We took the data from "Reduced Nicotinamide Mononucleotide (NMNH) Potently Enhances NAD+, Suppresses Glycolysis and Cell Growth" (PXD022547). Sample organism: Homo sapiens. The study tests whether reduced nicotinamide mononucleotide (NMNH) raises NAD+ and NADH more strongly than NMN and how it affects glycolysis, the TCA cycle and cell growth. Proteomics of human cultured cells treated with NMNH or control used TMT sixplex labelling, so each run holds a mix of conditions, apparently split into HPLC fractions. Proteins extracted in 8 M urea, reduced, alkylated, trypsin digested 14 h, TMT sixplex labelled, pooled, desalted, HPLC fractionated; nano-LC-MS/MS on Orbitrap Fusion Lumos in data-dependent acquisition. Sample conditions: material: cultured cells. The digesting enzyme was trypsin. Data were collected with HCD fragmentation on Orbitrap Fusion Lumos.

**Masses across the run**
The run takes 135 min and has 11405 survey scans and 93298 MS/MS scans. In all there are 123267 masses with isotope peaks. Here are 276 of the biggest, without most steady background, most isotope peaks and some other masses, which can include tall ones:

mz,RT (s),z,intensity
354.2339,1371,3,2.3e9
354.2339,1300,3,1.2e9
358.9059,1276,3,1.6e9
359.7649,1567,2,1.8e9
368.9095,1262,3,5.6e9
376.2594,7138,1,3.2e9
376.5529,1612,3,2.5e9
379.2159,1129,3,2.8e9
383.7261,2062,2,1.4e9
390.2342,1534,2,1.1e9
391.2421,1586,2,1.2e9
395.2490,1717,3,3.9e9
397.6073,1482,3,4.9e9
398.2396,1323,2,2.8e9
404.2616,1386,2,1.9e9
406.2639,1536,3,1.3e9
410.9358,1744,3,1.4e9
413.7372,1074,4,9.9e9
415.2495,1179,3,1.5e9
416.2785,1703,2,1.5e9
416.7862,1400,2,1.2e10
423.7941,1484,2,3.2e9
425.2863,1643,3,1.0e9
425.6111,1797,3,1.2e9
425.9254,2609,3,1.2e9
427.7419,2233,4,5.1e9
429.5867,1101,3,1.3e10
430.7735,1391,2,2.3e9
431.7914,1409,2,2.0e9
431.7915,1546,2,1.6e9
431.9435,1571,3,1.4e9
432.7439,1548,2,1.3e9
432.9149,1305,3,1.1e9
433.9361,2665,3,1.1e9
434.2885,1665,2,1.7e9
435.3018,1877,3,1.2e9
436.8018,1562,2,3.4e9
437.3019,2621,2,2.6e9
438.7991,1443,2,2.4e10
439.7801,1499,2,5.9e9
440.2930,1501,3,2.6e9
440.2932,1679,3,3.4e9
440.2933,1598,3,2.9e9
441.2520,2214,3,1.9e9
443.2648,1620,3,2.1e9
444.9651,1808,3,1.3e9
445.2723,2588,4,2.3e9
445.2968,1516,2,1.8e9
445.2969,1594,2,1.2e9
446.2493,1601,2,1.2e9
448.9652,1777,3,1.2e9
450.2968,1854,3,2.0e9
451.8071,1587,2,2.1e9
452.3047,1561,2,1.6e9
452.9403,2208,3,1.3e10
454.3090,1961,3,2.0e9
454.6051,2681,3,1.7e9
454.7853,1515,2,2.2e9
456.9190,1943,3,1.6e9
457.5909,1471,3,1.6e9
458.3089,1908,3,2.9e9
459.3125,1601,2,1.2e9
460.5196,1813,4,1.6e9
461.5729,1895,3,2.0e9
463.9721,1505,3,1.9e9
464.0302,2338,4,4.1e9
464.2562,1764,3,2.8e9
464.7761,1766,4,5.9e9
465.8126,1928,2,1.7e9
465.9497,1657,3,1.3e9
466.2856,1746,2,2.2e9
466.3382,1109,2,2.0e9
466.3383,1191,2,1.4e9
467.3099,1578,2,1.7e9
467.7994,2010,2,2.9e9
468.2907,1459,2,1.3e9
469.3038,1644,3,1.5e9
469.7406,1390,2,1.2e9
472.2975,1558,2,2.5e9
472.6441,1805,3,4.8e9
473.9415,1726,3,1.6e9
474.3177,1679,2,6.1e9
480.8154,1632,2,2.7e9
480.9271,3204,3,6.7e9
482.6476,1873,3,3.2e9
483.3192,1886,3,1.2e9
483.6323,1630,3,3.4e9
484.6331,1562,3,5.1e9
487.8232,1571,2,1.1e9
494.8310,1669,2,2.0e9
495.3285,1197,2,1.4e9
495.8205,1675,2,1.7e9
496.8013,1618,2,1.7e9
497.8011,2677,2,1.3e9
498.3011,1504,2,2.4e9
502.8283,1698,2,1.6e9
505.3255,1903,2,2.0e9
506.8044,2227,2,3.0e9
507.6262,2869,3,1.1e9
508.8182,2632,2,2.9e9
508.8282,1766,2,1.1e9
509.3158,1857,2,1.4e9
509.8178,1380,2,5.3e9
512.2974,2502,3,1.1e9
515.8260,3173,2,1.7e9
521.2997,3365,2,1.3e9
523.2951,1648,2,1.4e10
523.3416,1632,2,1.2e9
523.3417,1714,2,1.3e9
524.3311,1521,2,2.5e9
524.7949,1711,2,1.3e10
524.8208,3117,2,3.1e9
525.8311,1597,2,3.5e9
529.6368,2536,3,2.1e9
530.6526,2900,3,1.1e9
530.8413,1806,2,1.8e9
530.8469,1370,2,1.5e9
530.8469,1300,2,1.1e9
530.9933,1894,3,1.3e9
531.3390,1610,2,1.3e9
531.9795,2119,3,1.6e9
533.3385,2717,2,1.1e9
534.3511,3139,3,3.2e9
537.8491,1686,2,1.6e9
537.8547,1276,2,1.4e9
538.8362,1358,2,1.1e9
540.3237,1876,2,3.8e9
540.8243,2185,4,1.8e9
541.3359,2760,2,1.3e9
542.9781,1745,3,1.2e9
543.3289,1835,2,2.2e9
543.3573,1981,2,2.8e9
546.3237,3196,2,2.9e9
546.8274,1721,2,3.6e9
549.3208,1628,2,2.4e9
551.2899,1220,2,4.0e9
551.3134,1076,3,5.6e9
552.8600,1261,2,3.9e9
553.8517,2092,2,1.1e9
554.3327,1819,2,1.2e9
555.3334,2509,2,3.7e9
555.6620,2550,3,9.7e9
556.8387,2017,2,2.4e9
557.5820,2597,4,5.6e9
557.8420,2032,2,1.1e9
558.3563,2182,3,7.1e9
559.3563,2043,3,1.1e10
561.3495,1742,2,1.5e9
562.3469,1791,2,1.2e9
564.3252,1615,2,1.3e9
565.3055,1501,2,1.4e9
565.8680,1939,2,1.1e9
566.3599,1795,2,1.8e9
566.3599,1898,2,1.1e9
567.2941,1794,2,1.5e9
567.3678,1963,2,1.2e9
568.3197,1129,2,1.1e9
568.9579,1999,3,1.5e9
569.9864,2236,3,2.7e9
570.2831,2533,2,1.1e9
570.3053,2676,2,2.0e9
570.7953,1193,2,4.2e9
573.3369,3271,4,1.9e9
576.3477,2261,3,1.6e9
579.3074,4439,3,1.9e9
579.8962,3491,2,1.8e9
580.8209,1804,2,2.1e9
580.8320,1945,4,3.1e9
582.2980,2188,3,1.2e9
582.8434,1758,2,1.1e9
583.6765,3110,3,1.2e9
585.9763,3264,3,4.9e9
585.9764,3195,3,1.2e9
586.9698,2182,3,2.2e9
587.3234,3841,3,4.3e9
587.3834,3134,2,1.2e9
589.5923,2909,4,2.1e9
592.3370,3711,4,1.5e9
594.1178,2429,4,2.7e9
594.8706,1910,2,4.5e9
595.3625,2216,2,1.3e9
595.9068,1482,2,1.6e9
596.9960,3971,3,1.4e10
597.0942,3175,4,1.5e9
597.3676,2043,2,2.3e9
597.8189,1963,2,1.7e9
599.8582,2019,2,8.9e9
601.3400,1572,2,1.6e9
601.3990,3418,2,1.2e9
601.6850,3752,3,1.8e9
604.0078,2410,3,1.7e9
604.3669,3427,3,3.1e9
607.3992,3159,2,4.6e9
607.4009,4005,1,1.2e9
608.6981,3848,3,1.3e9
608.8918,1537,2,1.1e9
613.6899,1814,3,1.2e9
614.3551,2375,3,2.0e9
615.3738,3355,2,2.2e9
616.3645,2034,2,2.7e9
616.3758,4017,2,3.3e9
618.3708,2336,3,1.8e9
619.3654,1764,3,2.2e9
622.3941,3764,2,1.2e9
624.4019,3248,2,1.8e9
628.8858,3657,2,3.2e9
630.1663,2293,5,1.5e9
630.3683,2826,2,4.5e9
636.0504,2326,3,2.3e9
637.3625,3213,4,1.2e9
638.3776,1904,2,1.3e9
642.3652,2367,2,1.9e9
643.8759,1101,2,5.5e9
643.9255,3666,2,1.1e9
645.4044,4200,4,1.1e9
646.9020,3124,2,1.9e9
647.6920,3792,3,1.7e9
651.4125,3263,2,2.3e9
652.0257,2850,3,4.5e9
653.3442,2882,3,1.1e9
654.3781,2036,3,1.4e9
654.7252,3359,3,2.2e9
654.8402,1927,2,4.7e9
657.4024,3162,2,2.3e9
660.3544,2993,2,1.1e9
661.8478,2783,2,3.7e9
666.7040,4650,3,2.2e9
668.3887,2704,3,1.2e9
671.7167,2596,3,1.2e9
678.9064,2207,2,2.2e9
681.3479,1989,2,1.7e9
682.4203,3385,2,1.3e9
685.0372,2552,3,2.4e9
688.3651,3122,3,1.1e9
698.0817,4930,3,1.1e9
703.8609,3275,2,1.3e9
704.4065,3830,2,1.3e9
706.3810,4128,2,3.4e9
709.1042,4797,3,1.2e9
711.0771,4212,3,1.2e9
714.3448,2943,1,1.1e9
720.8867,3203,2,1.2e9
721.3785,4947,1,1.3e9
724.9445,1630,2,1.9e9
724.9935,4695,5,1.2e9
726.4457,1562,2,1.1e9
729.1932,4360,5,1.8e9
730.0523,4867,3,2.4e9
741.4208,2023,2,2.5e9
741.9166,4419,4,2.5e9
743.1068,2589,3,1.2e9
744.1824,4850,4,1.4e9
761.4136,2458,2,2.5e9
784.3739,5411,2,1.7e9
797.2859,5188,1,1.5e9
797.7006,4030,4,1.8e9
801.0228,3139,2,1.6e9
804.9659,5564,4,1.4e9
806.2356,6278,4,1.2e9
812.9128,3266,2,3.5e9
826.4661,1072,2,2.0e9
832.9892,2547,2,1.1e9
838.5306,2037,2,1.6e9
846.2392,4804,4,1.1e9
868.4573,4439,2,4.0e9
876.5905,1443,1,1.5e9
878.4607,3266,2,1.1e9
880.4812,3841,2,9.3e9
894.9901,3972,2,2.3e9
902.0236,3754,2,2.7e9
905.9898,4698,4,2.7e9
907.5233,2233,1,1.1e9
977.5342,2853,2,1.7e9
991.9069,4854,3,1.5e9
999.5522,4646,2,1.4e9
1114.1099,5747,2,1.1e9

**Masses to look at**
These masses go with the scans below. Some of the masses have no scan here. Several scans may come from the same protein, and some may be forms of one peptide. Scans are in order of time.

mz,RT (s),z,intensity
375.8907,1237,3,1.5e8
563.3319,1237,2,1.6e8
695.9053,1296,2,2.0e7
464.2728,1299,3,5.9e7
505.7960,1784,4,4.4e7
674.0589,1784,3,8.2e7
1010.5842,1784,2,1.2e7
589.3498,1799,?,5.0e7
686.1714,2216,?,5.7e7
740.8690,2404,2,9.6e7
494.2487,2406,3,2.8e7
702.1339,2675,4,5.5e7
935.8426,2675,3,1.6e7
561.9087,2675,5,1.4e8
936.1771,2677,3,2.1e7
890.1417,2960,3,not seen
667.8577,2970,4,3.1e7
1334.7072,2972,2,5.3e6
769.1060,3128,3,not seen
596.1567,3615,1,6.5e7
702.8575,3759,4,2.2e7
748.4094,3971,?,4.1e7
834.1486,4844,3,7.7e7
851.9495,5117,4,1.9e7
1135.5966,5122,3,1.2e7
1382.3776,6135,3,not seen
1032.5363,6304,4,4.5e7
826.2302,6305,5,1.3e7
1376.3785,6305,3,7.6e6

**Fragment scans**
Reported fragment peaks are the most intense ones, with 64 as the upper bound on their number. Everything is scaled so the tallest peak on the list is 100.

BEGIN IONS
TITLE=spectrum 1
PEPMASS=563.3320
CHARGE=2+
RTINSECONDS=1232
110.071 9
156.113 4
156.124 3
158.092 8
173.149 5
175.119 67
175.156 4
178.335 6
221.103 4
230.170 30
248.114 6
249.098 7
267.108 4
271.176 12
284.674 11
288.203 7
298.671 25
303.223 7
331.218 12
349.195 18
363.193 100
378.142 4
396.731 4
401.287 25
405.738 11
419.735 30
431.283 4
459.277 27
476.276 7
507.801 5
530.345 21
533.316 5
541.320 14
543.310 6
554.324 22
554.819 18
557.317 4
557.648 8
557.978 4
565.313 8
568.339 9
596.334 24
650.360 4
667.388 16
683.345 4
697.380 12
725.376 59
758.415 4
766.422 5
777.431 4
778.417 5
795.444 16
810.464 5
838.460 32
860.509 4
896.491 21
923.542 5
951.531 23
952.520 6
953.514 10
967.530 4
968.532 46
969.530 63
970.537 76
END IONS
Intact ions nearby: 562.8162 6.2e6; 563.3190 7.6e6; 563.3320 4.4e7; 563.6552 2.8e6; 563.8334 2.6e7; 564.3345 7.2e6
Potential peptides: {"(+229.16)-TQHEILR": "high"}
Fragment matches: 110.071 Imm-H; 158.092 y1-NH3; 175.119 y1; 230.170 whole tag; 249.098 HE-H2O internal; 267.108 HE internal; 271.176 y2-NH3; 288.203 y2; 303.223 a1; 331.218 b1; 363.193 b4++; 401.287 y3; 419.735 b5++; 431.283 a2; 459.277 b2; 476.276 b6++; 554.324 p-H2O++; 554.819 p-NH3++; 568.339 a3; 596.334 b3; 650.360 y5-NH3; 667.388 y5; 697.380 a4; 725.376 b4; 777.431 y6-H2O; 778.417 y6-NH3; 795.444 y6; 810.464 a5; 838.460 b5

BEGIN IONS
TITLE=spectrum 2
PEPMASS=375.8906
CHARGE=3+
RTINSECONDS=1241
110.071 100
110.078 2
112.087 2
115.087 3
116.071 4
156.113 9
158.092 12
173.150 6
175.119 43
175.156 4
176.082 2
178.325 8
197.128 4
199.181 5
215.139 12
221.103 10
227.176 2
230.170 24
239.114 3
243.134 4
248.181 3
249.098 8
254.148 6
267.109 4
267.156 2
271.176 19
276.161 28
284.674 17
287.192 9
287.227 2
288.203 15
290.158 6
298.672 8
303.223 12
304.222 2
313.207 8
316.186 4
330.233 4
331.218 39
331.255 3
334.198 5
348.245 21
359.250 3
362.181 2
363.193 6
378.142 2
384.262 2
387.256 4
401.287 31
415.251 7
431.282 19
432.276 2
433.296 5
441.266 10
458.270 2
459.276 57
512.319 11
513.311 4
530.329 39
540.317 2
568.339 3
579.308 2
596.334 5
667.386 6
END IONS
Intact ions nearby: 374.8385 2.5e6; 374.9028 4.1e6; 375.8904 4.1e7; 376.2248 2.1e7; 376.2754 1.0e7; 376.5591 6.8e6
Same neutral mass as scan 1, at another charge and at about the same time. Recurring here: that scan's b1, b2, b3, b4++, y1, y2, y3 and y5.
Potential peptides: {"(+229.16)-TQHEILR": "high"}
Fragment matches: 110.071 Imm-H; 112.087 Imm-R-NH3; 158.092 y1-NH3; 175.119 y1; 199.181 IL-CO internal; 215.139 EI-CO internal; 227.176 IL internal; 230.170 whole tag; 239.114 HE-CO internal; 243.134 EI internal; 249.098 HE-H2O internal; 267.109 HE internal; 271.176 y2-NH3; 288.203 y2; 290.158 b3-NH3++; 298.672 b3++; 303.223 a1; 331.218 b1; 334.198 y5++; 363.193 b4++; 384.262 y3-NH3; 401.287 y3; 431.282 a2; 441.266 b2-H2O; 459.276 b2; 512.319 y4-H2O; 530.329 y4; 568.339 a3; 579.308 b3-NH3; 596.334 b3; 667.386 y5

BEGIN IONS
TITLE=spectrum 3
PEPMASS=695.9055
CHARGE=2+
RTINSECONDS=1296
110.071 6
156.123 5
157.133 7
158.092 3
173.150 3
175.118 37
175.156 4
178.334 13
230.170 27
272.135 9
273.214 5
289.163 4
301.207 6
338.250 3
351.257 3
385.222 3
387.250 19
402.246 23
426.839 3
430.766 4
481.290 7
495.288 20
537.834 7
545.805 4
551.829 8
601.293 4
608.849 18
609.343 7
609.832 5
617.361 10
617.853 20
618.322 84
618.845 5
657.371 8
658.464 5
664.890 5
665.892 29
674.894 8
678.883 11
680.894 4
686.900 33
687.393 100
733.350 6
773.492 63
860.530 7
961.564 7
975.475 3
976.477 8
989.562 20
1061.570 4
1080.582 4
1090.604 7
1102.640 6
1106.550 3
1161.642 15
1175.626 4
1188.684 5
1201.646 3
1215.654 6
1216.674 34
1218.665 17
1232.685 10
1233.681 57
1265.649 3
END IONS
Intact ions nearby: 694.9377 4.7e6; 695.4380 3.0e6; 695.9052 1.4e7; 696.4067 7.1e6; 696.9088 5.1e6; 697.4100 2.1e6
Potential peptides: {"(+229.16)-AK(+229.16)DSEINR": "high"}
Fragment matches: 158.092 y1-NH3; 175.118 y1; 230.170 whole tag; 272.135 y2-NH3; 273.214 a1; 289.163 y2; 301.207 b1; 385.222 y3-NH3; 402.246 y3; 430.766 b4++; 495.288 b5++; 545.805 y7++; 551.829 b6++; 601.293 y5-NH3; 608.849 b7++; 618.322 y5; 658.464 b2; 686.900 p-H2O++; 687.393 p-NH3++; 733.350 y6; 773.492 b3; 860.530 b4; 989.562 b5; 1090.604 y7; 1102.640 b6

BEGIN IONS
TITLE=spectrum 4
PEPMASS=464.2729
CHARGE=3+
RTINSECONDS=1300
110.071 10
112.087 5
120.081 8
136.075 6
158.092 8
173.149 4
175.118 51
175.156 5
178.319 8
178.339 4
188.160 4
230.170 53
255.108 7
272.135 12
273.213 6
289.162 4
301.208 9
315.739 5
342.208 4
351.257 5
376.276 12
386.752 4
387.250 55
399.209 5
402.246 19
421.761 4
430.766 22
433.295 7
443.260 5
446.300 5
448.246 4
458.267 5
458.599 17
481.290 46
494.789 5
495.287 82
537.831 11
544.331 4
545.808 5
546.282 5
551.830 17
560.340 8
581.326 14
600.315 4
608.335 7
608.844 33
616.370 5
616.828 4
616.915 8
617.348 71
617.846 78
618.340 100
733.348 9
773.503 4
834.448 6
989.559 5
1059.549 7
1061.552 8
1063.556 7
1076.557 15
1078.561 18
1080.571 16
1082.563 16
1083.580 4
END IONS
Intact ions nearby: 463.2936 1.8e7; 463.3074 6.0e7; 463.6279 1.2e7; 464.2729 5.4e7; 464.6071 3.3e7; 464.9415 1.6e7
Same neutral mass as scan 3, in a different charge state and at about the same time. Shared peaks include scan 3's b5, b5++, b6++, y1, y2, y3, y6 and y7++.
Potential peptides: {"(+229.16)-AK(+229.16)DSEINR": "high"}
Fragment matches: 112.087 Imm-R-NH3; 158.092 y1-NH3; 175.118 y1; 230.170 whole tag; 272.135 y2-NH3; 273.213 a1; 289.162 y2; 301.208 b1; 387.250 b3++; 402.246 y3; 421.761 b4-H2O++; 430.766 b4++; 458.267 p-H2O+++; 458.599 p-NH3+++; 495.287 b5++; 545.808 y7++; 551.830 b6++; 600.315 y5-H2O; 733.348 y6; 989.559 b5

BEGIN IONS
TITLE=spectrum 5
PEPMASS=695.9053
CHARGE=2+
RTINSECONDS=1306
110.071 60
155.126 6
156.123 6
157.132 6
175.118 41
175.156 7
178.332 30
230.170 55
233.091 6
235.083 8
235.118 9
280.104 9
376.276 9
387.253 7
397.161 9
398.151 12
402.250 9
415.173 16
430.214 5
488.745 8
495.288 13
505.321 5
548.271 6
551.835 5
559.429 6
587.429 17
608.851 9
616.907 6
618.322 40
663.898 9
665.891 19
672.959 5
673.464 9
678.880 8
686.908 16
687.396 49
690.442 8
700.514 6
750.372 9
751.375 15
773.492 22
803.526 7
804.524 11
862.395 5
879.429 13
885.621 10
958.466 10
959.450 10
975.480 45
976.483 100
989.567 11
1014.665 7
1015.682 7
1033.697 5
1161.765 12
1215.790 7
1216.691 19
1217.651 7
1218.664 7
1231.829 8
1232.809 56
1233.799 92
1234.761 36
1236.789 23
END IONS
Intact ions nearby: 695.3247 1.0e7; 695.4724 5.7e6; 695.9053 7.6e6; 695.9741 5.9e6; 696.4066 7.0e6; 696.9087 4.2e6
The same precursor as scan 3 and at about the same time. Shared peaks include scan 3's b3, b5, b5++, b7++, y1, y3 and y5.
Potential peptides: {"(+229.16)-AK(+229.16)DSEINR": "medium", "(+229.16)-K(+229.16)ADSEINR": "very low"}
Fragment matches for the first candidate: 175.118 y1; 230.170 whole tag; 402.250 y3; 495.288 b5++; 608.851 b7++; 618.322 y5; 686.908 p-H2O++; 687.396 p-NH3++; 773.492 b3; 989.567 b5; 1216.691 b7

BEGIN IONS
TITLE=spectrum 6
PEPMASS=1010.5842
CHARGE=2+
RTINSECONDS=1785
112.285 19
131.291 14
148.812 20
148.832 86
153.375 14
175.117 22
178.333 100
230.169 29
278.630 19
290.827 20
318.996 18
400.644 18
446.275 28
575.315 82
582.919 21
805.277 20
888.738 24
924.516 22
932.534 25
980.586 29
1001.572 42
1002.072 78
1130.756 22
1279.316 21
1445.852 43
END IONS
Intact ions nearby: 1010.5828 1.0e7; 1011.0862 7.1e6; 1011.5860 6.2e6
Potential peptides: {"(+229.16)-GK(+229.16)K(+229.16)EAEDELSAR": "fairly high"}
Fragment matches: 175.117 y1; 230.169 whole tag; 446.275 y4; 575.315 y5; 1001.572 p-H2O++; 1002.072 p-NH3++; 1130.756 b4; 1445.852 b7

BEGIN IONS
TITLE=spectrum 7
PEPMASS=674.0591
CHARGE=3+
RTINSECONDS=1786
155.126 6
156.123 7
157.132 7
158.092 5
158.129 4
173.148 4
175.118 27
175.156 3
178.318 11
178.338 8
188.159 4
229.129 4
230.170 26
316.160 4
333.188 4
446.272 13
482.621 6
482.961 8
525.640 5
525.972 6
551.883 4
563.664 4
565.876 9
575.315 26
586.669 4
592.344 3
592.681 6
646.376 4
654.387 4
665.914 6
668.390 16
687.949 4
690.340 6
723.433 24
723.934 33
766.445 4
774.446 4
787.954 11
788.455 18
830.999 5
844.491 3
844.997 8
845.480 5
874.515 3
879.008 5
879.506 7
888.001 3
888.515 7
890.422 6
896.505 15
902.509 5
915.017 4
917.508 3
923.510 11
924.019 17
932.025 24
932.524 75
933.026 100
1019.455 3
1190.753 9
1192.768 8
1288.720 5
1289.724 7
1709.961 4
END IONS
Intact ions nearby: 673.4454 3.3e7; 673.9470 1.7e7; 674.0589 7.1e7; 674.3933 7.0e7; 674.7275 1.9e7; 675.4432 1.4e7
The same neutral mass as scan 6, in a different charge state and at about the same time. Shared peaks include that scan's y1, y4 and y5.
Potential peptides: {"(+229.16)-GK(+229.16)K(+229.16)EAEDELSAR": "high"}
Fragment matches: 158.092 y1-NH3; 175.118 y1; 229.129 y2-NH3; 230.170 whole tag; 316.160 y3-NH3; 333.188 y3; 446.272 y4; 565.876 b4++; 575.315 y5; 665.914 b6++; 668.390 p-NH3+++; 690.340 y6; 723.433 b7++; 723.934 b7++ iso1; 787.954 b8++; 788.455 b8++ iso1; 844.491 b9++; 879.008 b10-H2O++; 879.506 b10-NH3++; 888.001 b10++; 890.422 y8; 915.017 b11-NH3++; 1019.455 y9

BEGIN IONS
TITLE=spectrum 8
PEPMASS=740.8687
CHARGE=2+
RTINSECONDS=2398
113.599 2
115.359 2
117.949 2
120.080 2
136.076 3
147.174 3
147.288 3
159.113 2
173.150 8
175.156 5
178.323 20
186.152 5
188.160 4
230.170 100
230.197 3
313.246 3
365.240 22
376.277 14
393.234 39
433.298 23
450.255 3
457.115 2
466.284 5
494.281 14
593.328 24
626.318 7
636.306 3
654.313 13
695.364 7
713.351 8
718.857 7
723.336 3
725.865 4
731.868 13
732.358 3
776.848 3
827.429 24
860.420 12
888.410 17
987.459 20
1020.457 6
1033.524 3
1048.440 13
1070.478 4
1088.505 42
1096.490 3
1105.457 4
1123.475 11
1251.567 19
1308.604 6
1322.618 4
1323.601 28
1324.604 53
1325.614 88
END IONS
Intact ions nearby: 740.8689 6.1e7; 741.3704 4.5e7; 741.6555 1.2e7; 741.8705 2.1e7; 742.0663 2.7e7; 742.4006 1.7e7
Potential peptides: {"(+229.16)-YTC(+57.02)SFC(+57.02)GK(+229.16)": "high"}
Fragment matches: 120.080 Imm-F; 136.076 Imm-Y; 230.170 whole tag; 365.240 a1; 376.277 y1; 393.234 b1; 433.298 y2; 466.284 a2; 494.281 b2; 593.328 y3; 626.318 a3; 636.306 b3-H2O; 654.313 b3; 723.336 b4-H2O; 731.868 p-H2O++; 732.358 p-NH3++; 827.429 y5; 860.420 a5; 888.410 b5; 987.459 y6; 1048.440 b6; 1088.505 y7; 1105.457 b7

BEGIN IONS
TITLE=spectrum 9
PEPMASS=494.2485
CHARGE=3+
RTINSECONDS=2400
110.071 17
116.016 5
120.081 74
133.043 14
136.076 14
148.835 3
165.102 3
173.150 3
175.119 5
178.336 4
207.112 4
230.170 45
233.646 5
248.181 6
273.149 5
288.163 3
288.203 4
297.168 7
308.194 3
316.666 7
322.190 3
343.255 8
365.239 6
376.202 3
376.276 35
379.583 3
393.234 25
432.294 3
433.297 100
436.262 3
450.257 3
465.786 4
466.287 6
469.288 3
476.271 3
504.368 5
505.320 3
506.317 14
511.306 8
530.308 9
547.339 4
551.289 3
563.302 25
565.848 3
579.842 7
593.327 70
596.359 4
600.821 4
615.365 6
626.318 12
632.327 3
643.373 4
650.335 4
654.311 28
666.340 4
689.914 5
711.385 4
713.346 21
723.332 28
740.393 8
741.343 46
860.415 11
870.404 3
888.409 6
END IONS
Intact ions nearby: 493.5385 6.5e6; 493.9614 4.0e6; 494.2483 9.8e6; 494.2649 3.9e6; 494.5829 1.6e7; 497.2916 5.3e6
Same neutral mass as scan 8, in a different charge state and at about the same time. The peaks in common include scan 8's b1, b3, b5, y1, y2 and y3.
Potential peptides: {"(+229.16)-YTC(+57.02)SFC(+57.02)GK(+229.16)": "high"}
Fragment matches: 120.081 Imm-F; 133.043 Imm-C(cam); 136.076 Imm-Y; 230.170 whole tag; 297.168 y3++; 365.239 a1; 376.276 y1; 393.234 b1; 433.297 y2; 466.287 a2; 476.271 b2-H2O; 593.327 y3; 626.318 a3; 654.311 b3; 713.346 a4; 723.332 b4-H2O; 740.393 y4; 741.343 b4; 860.415 a5; 870.404 b5-H2O; 888.409 b5

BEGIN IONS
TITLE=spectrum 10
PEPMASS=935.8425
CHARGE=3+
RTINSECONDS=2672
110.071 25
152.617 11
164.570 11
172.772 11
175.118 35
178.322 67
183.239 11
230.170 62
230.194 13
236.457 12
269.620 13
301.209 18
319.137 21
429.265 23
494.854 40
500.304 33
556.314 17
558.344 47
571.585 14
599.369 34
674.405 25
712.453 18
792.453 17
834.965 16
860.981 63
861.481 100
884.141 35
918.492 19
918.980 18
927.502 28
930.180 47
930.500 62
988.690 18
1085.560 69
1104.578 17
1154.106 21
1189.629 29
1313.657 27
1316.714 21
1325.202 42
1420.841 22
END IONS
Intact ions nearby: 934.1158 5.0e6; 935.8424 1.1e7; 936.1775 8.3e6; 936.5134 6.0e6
Potential peptides: {"(+229.16)-AQAVLEEDHYGMEDVK(+229.16)K(+229.16)R": "high"}
Fragment matches: 110.071 Imm-H; 175.118 y1; 230.170 whole tag; 301.209 b1; 429.265 b2; 494.854 y4++; 500.304 b3; 599.369 b4; 712.453 b5; 792.453 y9++; 860.981 y10++; 861.481 y10++ iso1; 918.492 y11++; 988.690 y4; 1085.560 b8; 1420.841 y8

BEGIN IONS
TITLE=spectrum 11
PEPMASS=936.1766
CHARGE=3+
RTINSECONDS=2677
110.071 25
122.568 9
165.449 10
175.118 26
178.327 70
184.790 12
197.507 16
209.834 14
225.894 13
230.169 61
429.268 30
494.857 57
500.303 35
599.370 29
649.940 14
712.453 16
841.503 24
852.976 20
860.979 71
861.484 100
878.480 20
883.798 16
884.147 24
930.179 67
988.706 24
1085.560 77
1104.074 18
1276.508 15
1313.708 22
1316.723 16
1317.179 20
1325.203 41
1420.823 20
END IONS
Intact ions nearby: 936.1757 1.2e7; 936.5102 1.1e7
Potential peptides: {"(+229.16)-AQAVLEEDHYGMEDVK(+229.16)K(+229.16)R isolated at M+1": "high"}
Fragment matches: 110.071 Imm-H; 175.118 y1; 230.169 whole tag; 429.268 b2; 494.857 y4++; 500.303 b3; 599.370 b4; 712.453 b5; 841.503 b6; 860.979 y10++; 861.484 y10++ iso1; 930.179 p-NH3+++; 988.706 y4; 1085.560 b8; 1104.074 y14++; 1420.823 y8

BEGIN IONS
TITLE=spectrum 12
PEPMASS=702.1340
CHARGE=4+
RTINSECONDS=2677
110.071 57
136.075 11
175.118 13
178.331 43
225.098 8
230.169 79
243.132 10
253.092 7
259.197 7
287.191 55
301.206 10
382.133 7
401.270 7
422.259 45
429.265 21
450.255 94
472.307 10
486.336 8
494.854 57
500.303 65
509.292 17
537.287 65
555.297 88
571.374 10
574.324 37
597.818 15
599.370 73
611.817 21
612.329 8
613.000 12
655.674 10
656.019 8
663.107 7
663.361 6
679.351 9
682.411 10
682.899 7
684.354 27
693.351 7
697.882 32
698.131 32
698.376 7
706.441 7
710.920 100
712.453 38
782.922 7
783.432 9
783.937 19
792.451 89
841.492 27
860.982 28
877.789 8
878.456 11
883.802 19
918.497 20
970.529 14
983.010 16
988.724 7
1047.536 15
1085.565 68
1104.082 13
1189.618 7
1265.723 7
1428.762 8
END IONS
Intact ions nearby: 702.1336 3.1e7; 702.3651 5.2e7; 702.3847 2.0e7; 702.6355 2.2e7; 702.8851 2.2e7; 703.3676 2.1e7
The same neutral mass as scan 10, at another charge and at about the same time. Shared peaks include that scan's b4, b5, b8, y1, y4++, y9++, y10++ and y11++.
Potential peptides: {"(+229.16)-AQAVLEEDHYGMEDVK(+229.16)K(+229.16)R": "high"}
Fragment matches: 110.071 Imm-H; 136.075 Imm-Y; 175.118 y1; 225.098 DH-CO internal; 230.169 whole tag; 243.132 LE internal; 253.092 DH internal; 301.206 b1; 382.133 EDH internal; 401.270 a2; 429.265 b2; 472.307 a3; 486.336 y4-NH3++; 494.854 y4++; 500.303 b3; 571.374 a4; 574.324 y10+++; 599.370 b4; 611.817 b9++; 655.674 y12+++; 682.411 y7++; 693.351 b10++; 697.882 p-NH3++++; 698.131 p-NH3++++ iso1; 698.376 p-NH3++++ iso2; 710.920 y8++; 712.453 b5; 783.937 y9-NH3++; 792.451 y9++; 841.492 b6; 860.982 y10++; 918.497 y11++; 970.529 b7; 983.010 y12++; 1047.536 y13++; 1085.565 b8; 1104.082 y14++

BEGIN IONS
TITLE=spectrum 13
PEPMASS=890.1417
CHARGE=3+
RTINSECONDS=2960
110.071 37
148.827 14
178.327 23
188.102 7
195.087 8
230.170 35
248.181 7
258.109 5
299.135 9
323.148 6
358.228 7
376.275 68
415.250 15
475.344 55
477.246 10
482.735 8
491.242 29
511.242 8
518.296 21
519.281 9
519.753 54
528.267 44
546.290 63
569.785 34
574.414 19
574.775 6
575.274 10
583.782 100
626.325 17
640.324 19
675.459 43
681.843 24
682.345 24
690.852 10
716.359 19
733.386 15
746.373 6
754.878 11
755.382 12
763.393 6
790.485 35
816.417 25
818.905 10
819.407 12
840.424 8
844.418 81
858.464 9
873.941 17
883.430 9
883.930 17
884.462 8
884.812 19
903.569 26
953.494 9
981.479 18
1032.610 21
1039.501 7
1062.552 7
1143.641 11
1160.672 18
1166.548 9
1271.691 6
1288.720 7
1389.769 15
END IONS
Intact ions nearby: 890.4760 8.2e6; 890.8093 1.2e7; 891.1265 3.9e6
Potential peptides: {"(+229.16)-GAGMP(+15.99)GQHGQITQQELDTVVK(+229.16)": "medium", "(+229.16)-GAGM(+15.99)PGQHGQITQQELDTVVK(+229.16)": "very low"}
Fragment matches for the first candidate: 110.071 Imm-H; 195.087 HG internal; 230.170 whole tag; 258.109 QE internal; 299.135 P(+15.99)GQ internal; 323.148 GQH internal; 358.228 b2; 376.275 y1; 415.250 b3; 475.344 y2; 491.242 b8++; 511.242 b9-NH3++; 518.296 a4; 519.753 b9++; 546.290 b4; 574.414 y3; 574.775 b10-H2O++; 575.274 b10-NH3++; 583.782 b10++; 640.324 b11++; 675.459 y4; 681.843 b12-H2O++; 682.345 b12-H2O++ iso1; 690.852 b12++; 716.359 b6; 754.878 b13++; 755.382 b13++ iso1; 790.485 y5; 818.905 b14++; 819.407 b14++ iso1; 844.418 b7; 883.430 b15++; 883.930 b15++ iso1; 884.462 p-NH3+++; 903.569 y6; 981.479 b8; 1032.610 y7; 1039.501 b18-NH3++; 1143.641 y8-NH3; 1160.672 y8; 1166.548 b10; 1288.720 y9; 1389.769 y10

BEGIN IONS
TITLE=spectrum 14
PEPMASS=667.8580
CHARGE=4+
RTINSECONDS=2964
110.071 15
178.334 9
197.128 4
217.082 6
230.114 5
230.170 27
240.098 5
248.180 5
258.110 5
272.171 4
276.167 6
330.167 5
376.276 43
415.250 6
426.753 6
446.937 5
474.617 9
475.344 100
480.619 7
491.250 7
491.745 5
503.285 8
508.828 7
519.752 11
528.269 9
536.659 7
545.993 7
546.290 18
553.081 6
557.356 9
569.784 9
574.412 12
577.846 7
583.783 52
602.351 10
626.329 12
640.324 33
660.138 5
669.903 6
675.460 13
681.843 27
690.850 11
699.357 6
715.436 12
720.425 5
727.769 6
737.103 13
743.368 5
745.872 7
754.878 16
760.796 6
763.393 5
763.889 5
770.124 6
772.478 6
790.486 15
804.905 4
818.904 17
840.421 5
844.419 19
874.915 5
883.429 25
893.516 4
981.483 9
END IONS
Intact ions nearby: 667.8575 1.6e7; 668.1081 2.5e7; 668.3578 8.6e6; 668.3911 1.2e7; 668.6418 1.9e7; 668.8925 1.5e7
Potential peptides: {"(+229.16)-GAGM(+15.99)PGQHGQITQQELDTVVK(+229.16)": "low", "(+229.16)-GAGMP(+15.99)GQHGQITQQELDTVVK(+229.16)": "low"}
Fragment matches for the first candidate: 110.071 Imm-H; 217.082 DT internal; 230.114 TQ internal; 230.170 whole tag; 240.098 QE-H2O internal; 258.110 QE internal; 330.167 LDT internal; 376.276 y1; 415.250 b3; 475.344 y2; 519.752 b9++; 574.412 y3; 583.783 b10++; 640.324 b11++; 675.460 y4; 681.843 b12-H2O++; 690.850 b12++; 745.872 b13-H2O++; 754.878 b13++; 772.478 y5-H2O; 790.486 y5; 818.904 b14++; 844.419 b7; 874.915 b15-NH3++; 883.429 b15++; 981.483 b8

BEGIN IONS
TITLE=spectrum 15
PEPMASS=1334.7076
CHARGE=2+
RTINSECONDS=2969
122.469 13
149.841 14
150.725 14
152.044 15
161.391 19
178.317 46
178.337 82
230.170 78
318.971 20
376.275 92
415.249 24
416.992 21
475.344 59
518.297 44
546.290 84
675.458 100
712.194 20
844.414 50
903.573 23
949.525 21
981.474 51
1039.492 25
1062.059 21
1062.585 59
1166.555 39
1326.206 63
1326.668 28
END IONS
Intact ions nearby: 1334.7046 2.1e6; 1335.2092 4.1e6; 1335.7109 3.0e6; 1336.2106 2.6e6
Potential peptides: {"(+229.16)-GAGMP(+15.99)GQHGQITQQELDTVVK(+229.16)": "medium", "(+229.16)-GAGM(+15.99)PGQHGQITQQELDTVVK(+229.16)": "very low"}
Fragment matches for the first candidate: 230.170 whole tag; 376.275 y1; 415.249 b3; 475.344 y2; 518.297 a4; 546.290 b4; 675.458 y4; 844.414 b7; 903.573 y6; 981.474 b8; 1039.492 b18-NH3++; 1062.059 y17++; 1166.555 b10; 1326.206 p-NH3++

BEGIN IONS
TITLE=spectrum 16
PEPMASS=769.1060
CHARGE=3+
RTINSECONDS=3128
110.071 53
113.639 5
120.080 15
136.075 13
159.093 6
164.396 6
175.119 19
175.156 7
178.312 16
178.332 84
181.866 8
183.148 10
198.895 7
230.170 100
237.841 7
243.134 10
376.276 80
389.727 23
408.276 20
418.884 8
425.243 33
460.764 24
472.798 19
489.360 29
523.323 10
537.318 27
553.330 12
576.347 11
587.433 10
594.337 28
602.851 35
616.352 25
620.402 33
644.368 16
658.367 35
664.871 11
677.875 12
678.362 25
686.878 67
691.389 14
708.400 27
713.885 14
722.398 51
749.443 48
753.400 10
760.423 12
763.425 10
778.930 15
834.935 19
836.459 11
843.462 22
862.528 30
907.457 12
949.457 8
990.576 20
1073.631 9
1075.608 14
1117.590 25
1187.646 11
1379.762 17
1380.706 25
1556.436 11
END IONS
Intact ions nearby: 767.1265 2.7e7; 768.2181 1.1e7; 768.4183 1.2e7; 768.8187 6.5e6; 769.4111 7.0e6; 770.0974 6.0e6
Potential peptides: {"(+229.16)-K(+229.16)VEEENQGALEMIK(+229.16)": "high"}
Fragment matches: 230.170 whole tag; 243.134 LE internal; 376.276 y1; 408.276 b3++; 472.798 b4++; 489.360 y2; 537.318 b5++; 587.433 b1; 594.337 b6++; 620.402 y3; 658.367 b7++; 677.875 b8-H2O++; 678.362 b8-NH3++; 686.878 b8++; 713.885 b9-NH3++; 722.398 b9++; 749.443 y4; 763.425 p-NH3+++; 778.930 b10++; 834.935 b11-NH3++; 843.462 b11++; 862.528 y5; 990.576 y7; 1073.631 b5

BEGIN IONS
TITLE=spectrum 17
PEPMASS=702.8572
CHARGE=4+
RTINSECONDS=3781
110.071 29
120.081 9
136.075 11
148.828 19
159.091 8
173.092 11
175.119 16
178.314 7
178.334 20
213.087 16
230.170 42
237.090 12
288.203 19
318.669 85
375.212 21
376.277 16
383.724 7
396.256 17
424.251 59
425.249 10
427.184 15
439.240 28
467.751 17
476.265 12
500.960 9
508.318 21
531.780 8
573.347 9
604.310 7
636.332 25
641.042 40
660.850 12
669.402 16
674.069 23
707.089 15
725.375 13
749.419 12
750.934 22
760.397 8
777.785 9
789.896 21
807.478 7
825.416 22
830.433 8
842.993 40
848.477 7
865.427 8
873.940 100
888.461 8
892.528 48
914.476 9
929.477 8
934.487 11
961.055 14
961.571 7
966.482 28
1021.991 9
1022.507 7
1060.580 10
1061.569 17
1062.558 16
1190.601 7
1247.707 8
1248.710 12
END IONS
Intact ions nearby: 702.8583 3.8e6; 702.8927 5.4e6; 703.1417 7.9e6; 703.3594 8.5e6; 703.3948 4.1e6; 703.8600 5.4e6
Potential peptides: {"(+229.16)-GHPDLQGQPAEEIFESVGDRELR": "high"}
Fragment matches: 110.071 Imm-H; 120.081 Imm-F; 175.119 y1; 213.087 PD internal; 230.170 whole tag; 288.203 y2; 318.669 b4++; 375.212 b5++; 396.256 a2; 424.251 b2; 427.184 PAEE internal; 439.240 b6++; 467.751 b7++; 531.780 b8++; 573.347 y4; 604.310 y10++; 636.332 b4; 660.850 y11++; 725.375 y12++; 749.419 b5; 789.896 y13++; 825.416 y14++; 865.427 y15-NH3++; 873.940 y15++; 914.476 y8-NH3; 934.487 b7; 966.482 y17++; 1021.991 y18-NH3++; 1062.558 b8; 1190.601 y10-NH3

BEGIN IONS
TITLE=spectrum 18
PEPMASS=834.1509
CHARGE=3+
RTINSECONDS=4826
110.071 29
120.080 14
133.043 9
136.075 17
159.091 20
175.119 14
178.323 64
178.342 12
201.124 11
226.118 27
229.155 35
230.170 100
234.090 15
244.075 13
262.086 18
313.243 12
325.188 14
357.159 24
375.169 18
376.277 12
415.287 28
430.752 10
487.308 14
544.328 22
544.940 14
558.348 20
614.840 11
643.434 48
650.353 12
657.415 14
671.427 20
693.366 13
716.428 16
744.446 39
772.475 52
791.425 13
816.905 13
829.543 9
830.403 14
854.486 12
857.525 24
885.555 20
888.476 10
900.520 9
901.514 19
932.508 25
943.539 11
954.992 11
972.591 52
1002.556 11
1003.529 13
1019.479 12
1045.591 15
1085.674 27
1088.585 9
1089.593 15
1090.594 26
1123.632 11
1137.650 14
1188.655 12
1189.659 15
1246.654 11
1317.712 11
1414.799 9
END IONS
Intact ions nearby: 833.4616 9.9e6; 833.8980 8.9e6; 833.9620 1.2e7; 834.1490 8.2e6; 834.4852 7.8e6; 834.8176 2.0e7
Potential peptides: none found

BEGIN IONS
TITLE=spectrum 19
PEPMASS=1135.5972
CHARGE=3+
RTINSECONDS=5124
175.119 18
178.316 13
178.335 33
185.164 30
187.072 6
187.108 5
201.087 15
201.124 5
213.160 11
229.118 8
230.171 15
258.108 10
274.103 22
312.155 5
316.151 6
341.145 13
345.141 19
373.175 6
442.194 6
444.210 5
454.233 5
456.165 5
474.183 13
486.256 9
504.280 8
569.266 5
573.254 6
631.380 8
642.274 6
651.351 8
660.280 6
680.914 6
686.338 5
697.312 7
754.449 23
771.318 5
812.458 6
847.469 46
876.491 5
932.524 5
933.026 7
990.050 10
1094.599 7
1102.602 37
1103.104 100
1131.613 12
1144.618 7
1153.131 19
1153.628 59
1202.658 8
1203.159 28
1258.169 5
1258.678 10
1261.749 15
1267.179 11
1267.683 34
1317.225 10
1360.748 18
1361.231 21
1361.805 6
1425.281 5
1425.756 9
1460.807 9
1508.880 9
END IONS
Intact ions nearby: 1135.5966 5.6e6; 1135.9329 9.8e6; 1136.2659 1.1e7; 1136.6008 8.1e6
Potential peptides: {"IVSGEAESVEVTPENLQDFVGK(+229.16)PVFTVER": "high"}
Fragment matches: 175.119 y1; 185.164 a2; 213.160 b2; 230.171 whole tag; 258.108 GEA internal; 274.103 SGE internal; 316.151 ESV internal; 341.145 PEN internal; 345.141 SGEA internal; 373.175 VSGE internal; 442.194 TPEN internal; 454.233 PENL internal; 486.256 b5; 504.280 y4; 631.380 y9++; 651.351 y5; 680.914 y10++; 686.338 b7; 697.312 PENLQD internal; 754.449 y11++; 847.469 y7; 932.524 y14++; 933.026 y14++ iso1; 1102.602 y17++; 1144.618 y18-NH3++; 1153.131 y18++; 1202.658 y19++; 1258.169 y20-H2O++; 1258.678 y20-NH3++; 1261.749 y9; 1267.179 y20++; 1267.683 y20++ iso1

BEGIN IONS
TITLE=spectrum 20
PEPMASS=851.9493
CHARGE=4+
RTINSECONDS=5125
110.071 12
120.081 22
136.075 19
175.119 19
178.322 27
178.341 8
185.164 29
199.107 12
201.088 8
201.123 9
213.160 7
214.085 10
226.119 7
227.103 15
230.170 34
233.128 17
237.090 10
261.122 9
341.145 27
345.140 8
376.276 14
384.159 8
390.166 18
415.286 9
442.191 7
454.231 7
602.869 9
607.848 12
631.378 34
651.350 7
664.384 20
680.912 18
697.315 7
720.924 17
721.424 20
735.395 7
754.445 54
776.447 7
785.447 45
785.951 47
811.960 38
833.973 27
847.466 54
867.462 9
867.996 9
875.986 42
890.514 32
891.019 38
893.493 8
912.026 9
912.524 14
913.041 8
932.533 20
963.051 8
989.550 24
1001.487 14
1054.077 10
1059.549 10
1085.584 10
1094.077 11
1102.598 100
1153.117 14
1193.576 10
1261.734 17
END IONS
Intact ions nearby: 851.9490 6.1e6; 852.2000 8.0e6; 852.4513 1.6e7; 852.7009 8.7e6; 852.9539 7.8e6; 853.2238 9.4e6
The same neutral mass as scan 19, in a different charge state and at about the same time. The peaks in common include scan 19's y7, y9, y9++, y10++, y11++, y14++, y17++ and y18++.
Potential peptides: {"IVSGEAESVEVTPENLQDFVGK(+229.16)PVFTVER": "high"}
Fragment matches: 120.081 Imm-F; 175.119 y1; 185.164 a2; 199.107 TP internal; 201.088 EA internal; 201.123 VT internal; 213.160 b2; 227.103 PE internal; 230.170 whole tag; 341.145 PEN internal; 345.140 SGEA internal; 415.286 GK(+229.16) internal; 442.191 TPEN internal; 454.231 PENL internal; 602.869 y8++; 631.378 y9++; 651.350 y5; 680.912 y10++; 697.315 PENLQD internal; 735.395 y17+++; 754.445 y11++; 811.960 y12++; 847.466 y7; 867.462 y13-NH3++; 875.986 y13++; 932.533 y14++; 989.550 y15++; 1001.487 b10; 1054.077 y16++; 1094.077 y17-NH3++; 1102.598 y17++; 1153.117 y18++; 1261.734 y9

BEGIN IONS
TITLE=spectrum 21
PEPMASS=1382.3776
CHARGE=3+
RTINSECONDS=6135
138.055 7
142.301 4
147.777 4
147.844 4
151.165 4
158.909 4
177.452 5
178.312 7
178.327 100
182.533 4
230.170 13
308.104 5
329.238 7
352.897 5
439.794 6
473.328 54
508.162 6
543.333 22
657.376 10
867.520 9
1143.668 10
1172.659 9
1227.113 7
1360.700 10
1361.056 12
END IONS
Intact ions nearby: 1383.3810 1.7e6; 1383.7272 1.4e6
Potential peptides: {"(+229.16)-VVDNPIYLSDM(+15.99)GAALTGAESHELQDVLEETNIPK(+229.16) isolated at M+2": "low"}
Fragment matches: 230.170 whole tag; 329.238 b1; 473.328 y2; 543.333 b3; 657.376 b4; 867.520 b6; 1143.668 b8; 1172.659 y8

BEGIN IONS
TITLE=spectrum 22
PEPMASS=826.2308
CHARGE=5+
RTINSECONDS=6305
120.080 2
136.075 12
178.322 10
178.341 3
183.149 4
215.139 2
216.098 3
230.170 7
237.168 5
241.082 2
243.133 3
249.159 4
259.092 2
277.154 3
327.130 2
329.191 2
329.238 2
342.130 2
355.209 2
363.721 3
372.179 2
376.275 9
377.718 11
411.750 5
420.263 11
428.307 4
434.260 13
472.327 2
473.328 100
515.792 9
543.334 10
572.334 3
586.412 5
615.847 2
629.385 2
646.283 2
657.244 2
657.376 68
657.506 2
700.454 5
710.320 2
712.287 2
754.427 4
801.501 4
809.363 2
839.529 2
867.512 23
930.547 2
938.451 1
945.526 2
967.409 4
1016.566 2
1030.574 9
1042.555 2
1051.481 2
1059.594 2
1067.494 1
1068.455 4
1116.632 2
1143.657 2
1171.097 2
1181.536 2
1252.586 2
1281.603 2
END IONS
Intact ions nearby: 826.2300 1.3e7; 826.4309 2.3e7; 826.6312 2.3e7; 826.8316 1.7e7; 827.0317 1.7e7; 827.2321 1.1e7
Potential peptides: {"(+229.16)-VVDNPIYLSDMGAALTGAESHELQDVLEETNIPK(+229.16)": "fairly high"}
Fragment matches: 136.075 Imm-Y; 215.139 LT internal; 216.098 TN internal; 230.170 whole tag; 237.168 y2++; 241.082 EE-H2O internal; 243.133 EL internal; 249.159 IY-CO internal; 259.092 EE internal; 277.154 IY internal; 327.130 DNP internal; 329.238 b1; 372.179 LEE internal; 376.275 y1; 428.307 b2; 473.328 y2; 543.334 b3; 586.412 y3; 629.385 a4; 657.376 b4; 700.454 y4; 754.427 b5; 801.501 y5; 867.512 b6; 930.547 y6; 1030.574 b7; 1042.555 y7-NH3; 1059.594 y7; 1143.657 b8

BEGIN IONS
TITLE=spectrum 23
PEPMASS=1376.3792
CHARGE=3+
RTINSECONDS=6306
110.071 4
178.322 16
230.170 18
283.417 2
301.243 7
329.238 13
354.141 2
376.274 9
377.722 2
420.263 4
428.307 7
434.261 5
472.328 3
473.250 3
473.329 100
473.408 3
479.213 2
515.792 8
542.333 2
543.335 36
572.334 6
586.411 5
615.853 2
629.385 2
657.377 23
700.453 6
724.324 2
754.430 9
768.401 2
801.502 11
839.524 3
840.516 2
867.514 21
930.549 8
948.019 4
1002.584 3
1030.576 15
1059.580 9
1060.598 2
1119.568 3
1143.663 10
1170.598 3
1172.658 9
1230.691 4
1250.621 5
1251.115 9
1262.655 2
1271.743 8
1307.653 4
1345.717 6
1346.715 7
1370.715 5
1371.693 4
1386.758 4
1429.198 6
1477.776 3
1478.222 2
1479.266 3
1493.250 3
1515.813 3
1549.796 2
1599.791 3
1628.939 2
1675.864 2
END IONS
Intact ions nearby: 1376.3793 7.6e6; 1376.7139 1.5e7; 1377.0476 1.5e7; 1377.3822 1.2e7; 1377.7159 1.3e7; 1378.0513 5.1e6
Same neutral mass as scan 22, in a different charge state and at about the same time. Recurring here: scan 22's b8, y1, y2, y3, y4, y5, y6 and y7.
Potential peptides: {"(+229.16)-VVDNPIYLSDMGAALTGAESHELQDVLEETNIPK(+229.16)": "high"}
Fragment matches: 110.071 Imm-H; 230.170 whole tag; 301.243 a1; 329.238 b1; 354.141 ESH internal; 376.274 y1; 428.307 b2; 473.329 y2; 479.213 YLSD internal; 543.335 b3; 586.411 y3; 629.385 a4; 657.377 b4; 700.453 y4; 754.430 b5; 801.502 y5; 839.524 a6; 867.514 b6; 930.549 y6; 1002.584 a7; 1030.576 b7; 1059.580 y7; 1119.568 y18++; 1143.663 b8; 1172.658 y8; 1230.691 b9; 1250.621 b22++; 1251.115 b22++ iso1; 1271.743 y9; 1345.717 b10; 1346.715 b10 iso1; 1370.715 p-NH3+++; 1386.758 y10; 1478.222 b26++; 1675.864 b14

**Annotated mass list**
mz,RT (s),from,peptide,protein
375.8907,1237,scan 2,(+229.16)-TQHEILR,LMAN1
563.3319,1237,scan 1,(+229.16)-TQHEILR,LMAN1
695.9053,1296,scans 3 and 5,(+229.16)-AK(+229.16)DSEINR,SPECC1
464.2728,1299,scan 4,(+229.16)-AK(+229.16)DSEINR,SPECC1
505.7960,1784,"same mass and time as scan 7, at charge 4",(+229.16)-GK(+229.16)K(+229.16)EAEDELSAR,LONP1
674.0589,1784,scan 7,(+229.16)-GK(+229.16)K(+229.16)EAEDELSAR,LONP1
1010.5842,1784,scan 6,(+229.16)-GK(+229.16)K(+229.16)EAEDELSAR,LONP1
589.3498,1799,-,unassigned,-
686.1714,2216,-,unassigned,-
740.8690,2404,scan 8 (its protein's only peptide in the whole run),(+229.16)-YTC(+57.02)SFC(+57.02)GK(+229.16),RPL37A (or a close relative) (rests on one peptide)
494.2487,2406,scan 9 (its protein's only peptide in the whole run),(+229.16)-YTC(+57.02)SFC(+57.02)GK(+229.16),RPL37A (or a close relative) (rests on one peptide)
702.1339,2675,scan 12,(+229.16)-AQAVLEEDHYGMEDVK(+229.16)K(+229.16)R,LONP1
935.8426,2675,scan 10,(+229.16)-AQAVLEEDHYGMEDVK(+229.16)K(+229.16)R,LONP1
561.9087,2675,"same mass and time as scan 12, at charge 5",(+229.16)-AQAVLEEDHYGMEDVK(+229.16)K(+229.16)R,LONP1
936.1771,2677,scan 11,(+229.16)-AQAVLEEDHYGMEDVK(+229.16)K(+229.16)R isolated at M+1,LONP1
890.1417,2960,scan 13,(+229.16)-GAGMP(+15.99)GQHGQITQQELDTVVK(+229.16) (site uncertain),LMAN1
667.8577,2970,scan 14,(+229.16)-GAGM(+15.99)PGQHGQITQQELDTVVK(+229.16) (site uncertain),LMAN1
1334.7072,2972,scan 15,(+229.16)-GAGMP(+15.99)GQHGQITQQELDTVVK(+229.16) (site uncertain),LMAN1
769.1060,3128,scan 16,(+229.16)-K(+229.16)VEEENQGALEMIK(+229.16),SPECC1
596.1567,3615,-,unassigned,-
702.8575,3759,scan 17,(+229.16)-GHPDLQGQPAEEIFESVGDRELR,LMAN1
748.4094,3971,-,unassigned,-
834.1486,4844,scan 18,unassigned,-
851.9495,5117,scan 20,IVSGEAESVEVTPENLQDFVGK(+229.16)PVFTVER,LONP1
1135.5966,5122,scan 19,IVSGEAESVEVTPENLQDFVGK(+229.16)PVFTVER,LONP1
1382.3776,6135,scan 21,(+229.16)-VVDNPIYLSDM(+15.99)GAALTGAESHELQDVLEETNIPK(+229.16) isolated at M+2 (uncertain),"LONP1, if the peptide is right"
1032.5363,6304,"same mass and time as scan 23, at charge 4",(+229.16)-VVDNPIYLSDMGAALTGAESHELQDVLEETNIPK(+229.16),LONP1
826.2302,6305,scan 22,(+229.16)-VVDNPIYLSDMGAALTGAESHELQDVLEETNIPK(+229.16),LONP1
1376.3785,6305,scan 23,(+229.16)-VVDNPIYLSDMGAALTGAESHELQDVLEETNIPK(+229.16),LONP1

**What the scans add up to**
- Scans 1, 2, 13, 14, 15 and 17: 3 peptides of Protein ERGIC-53 (LMAN1, P49257). These scans cover residues 310-332 and 374-401 of its 510 residues.
- Scans 3, 4 and 16: 2 peptides of Cytospin-B (SPECC1, Q5M775). These scans cover residues 179-186 and 497-510 of its 1068 residues. Scan 5 may belong here too.
- Scans 6, 7, 10, 11, 12, 19, 20, 22 and 23: 4 peptides of Lon protease homolog, mitochondrial (LONP1, P36776). These scans cover residues 242-253, 324-357, 483-500 and 727-755 of its 959 residues. Scan 21 may belong here too.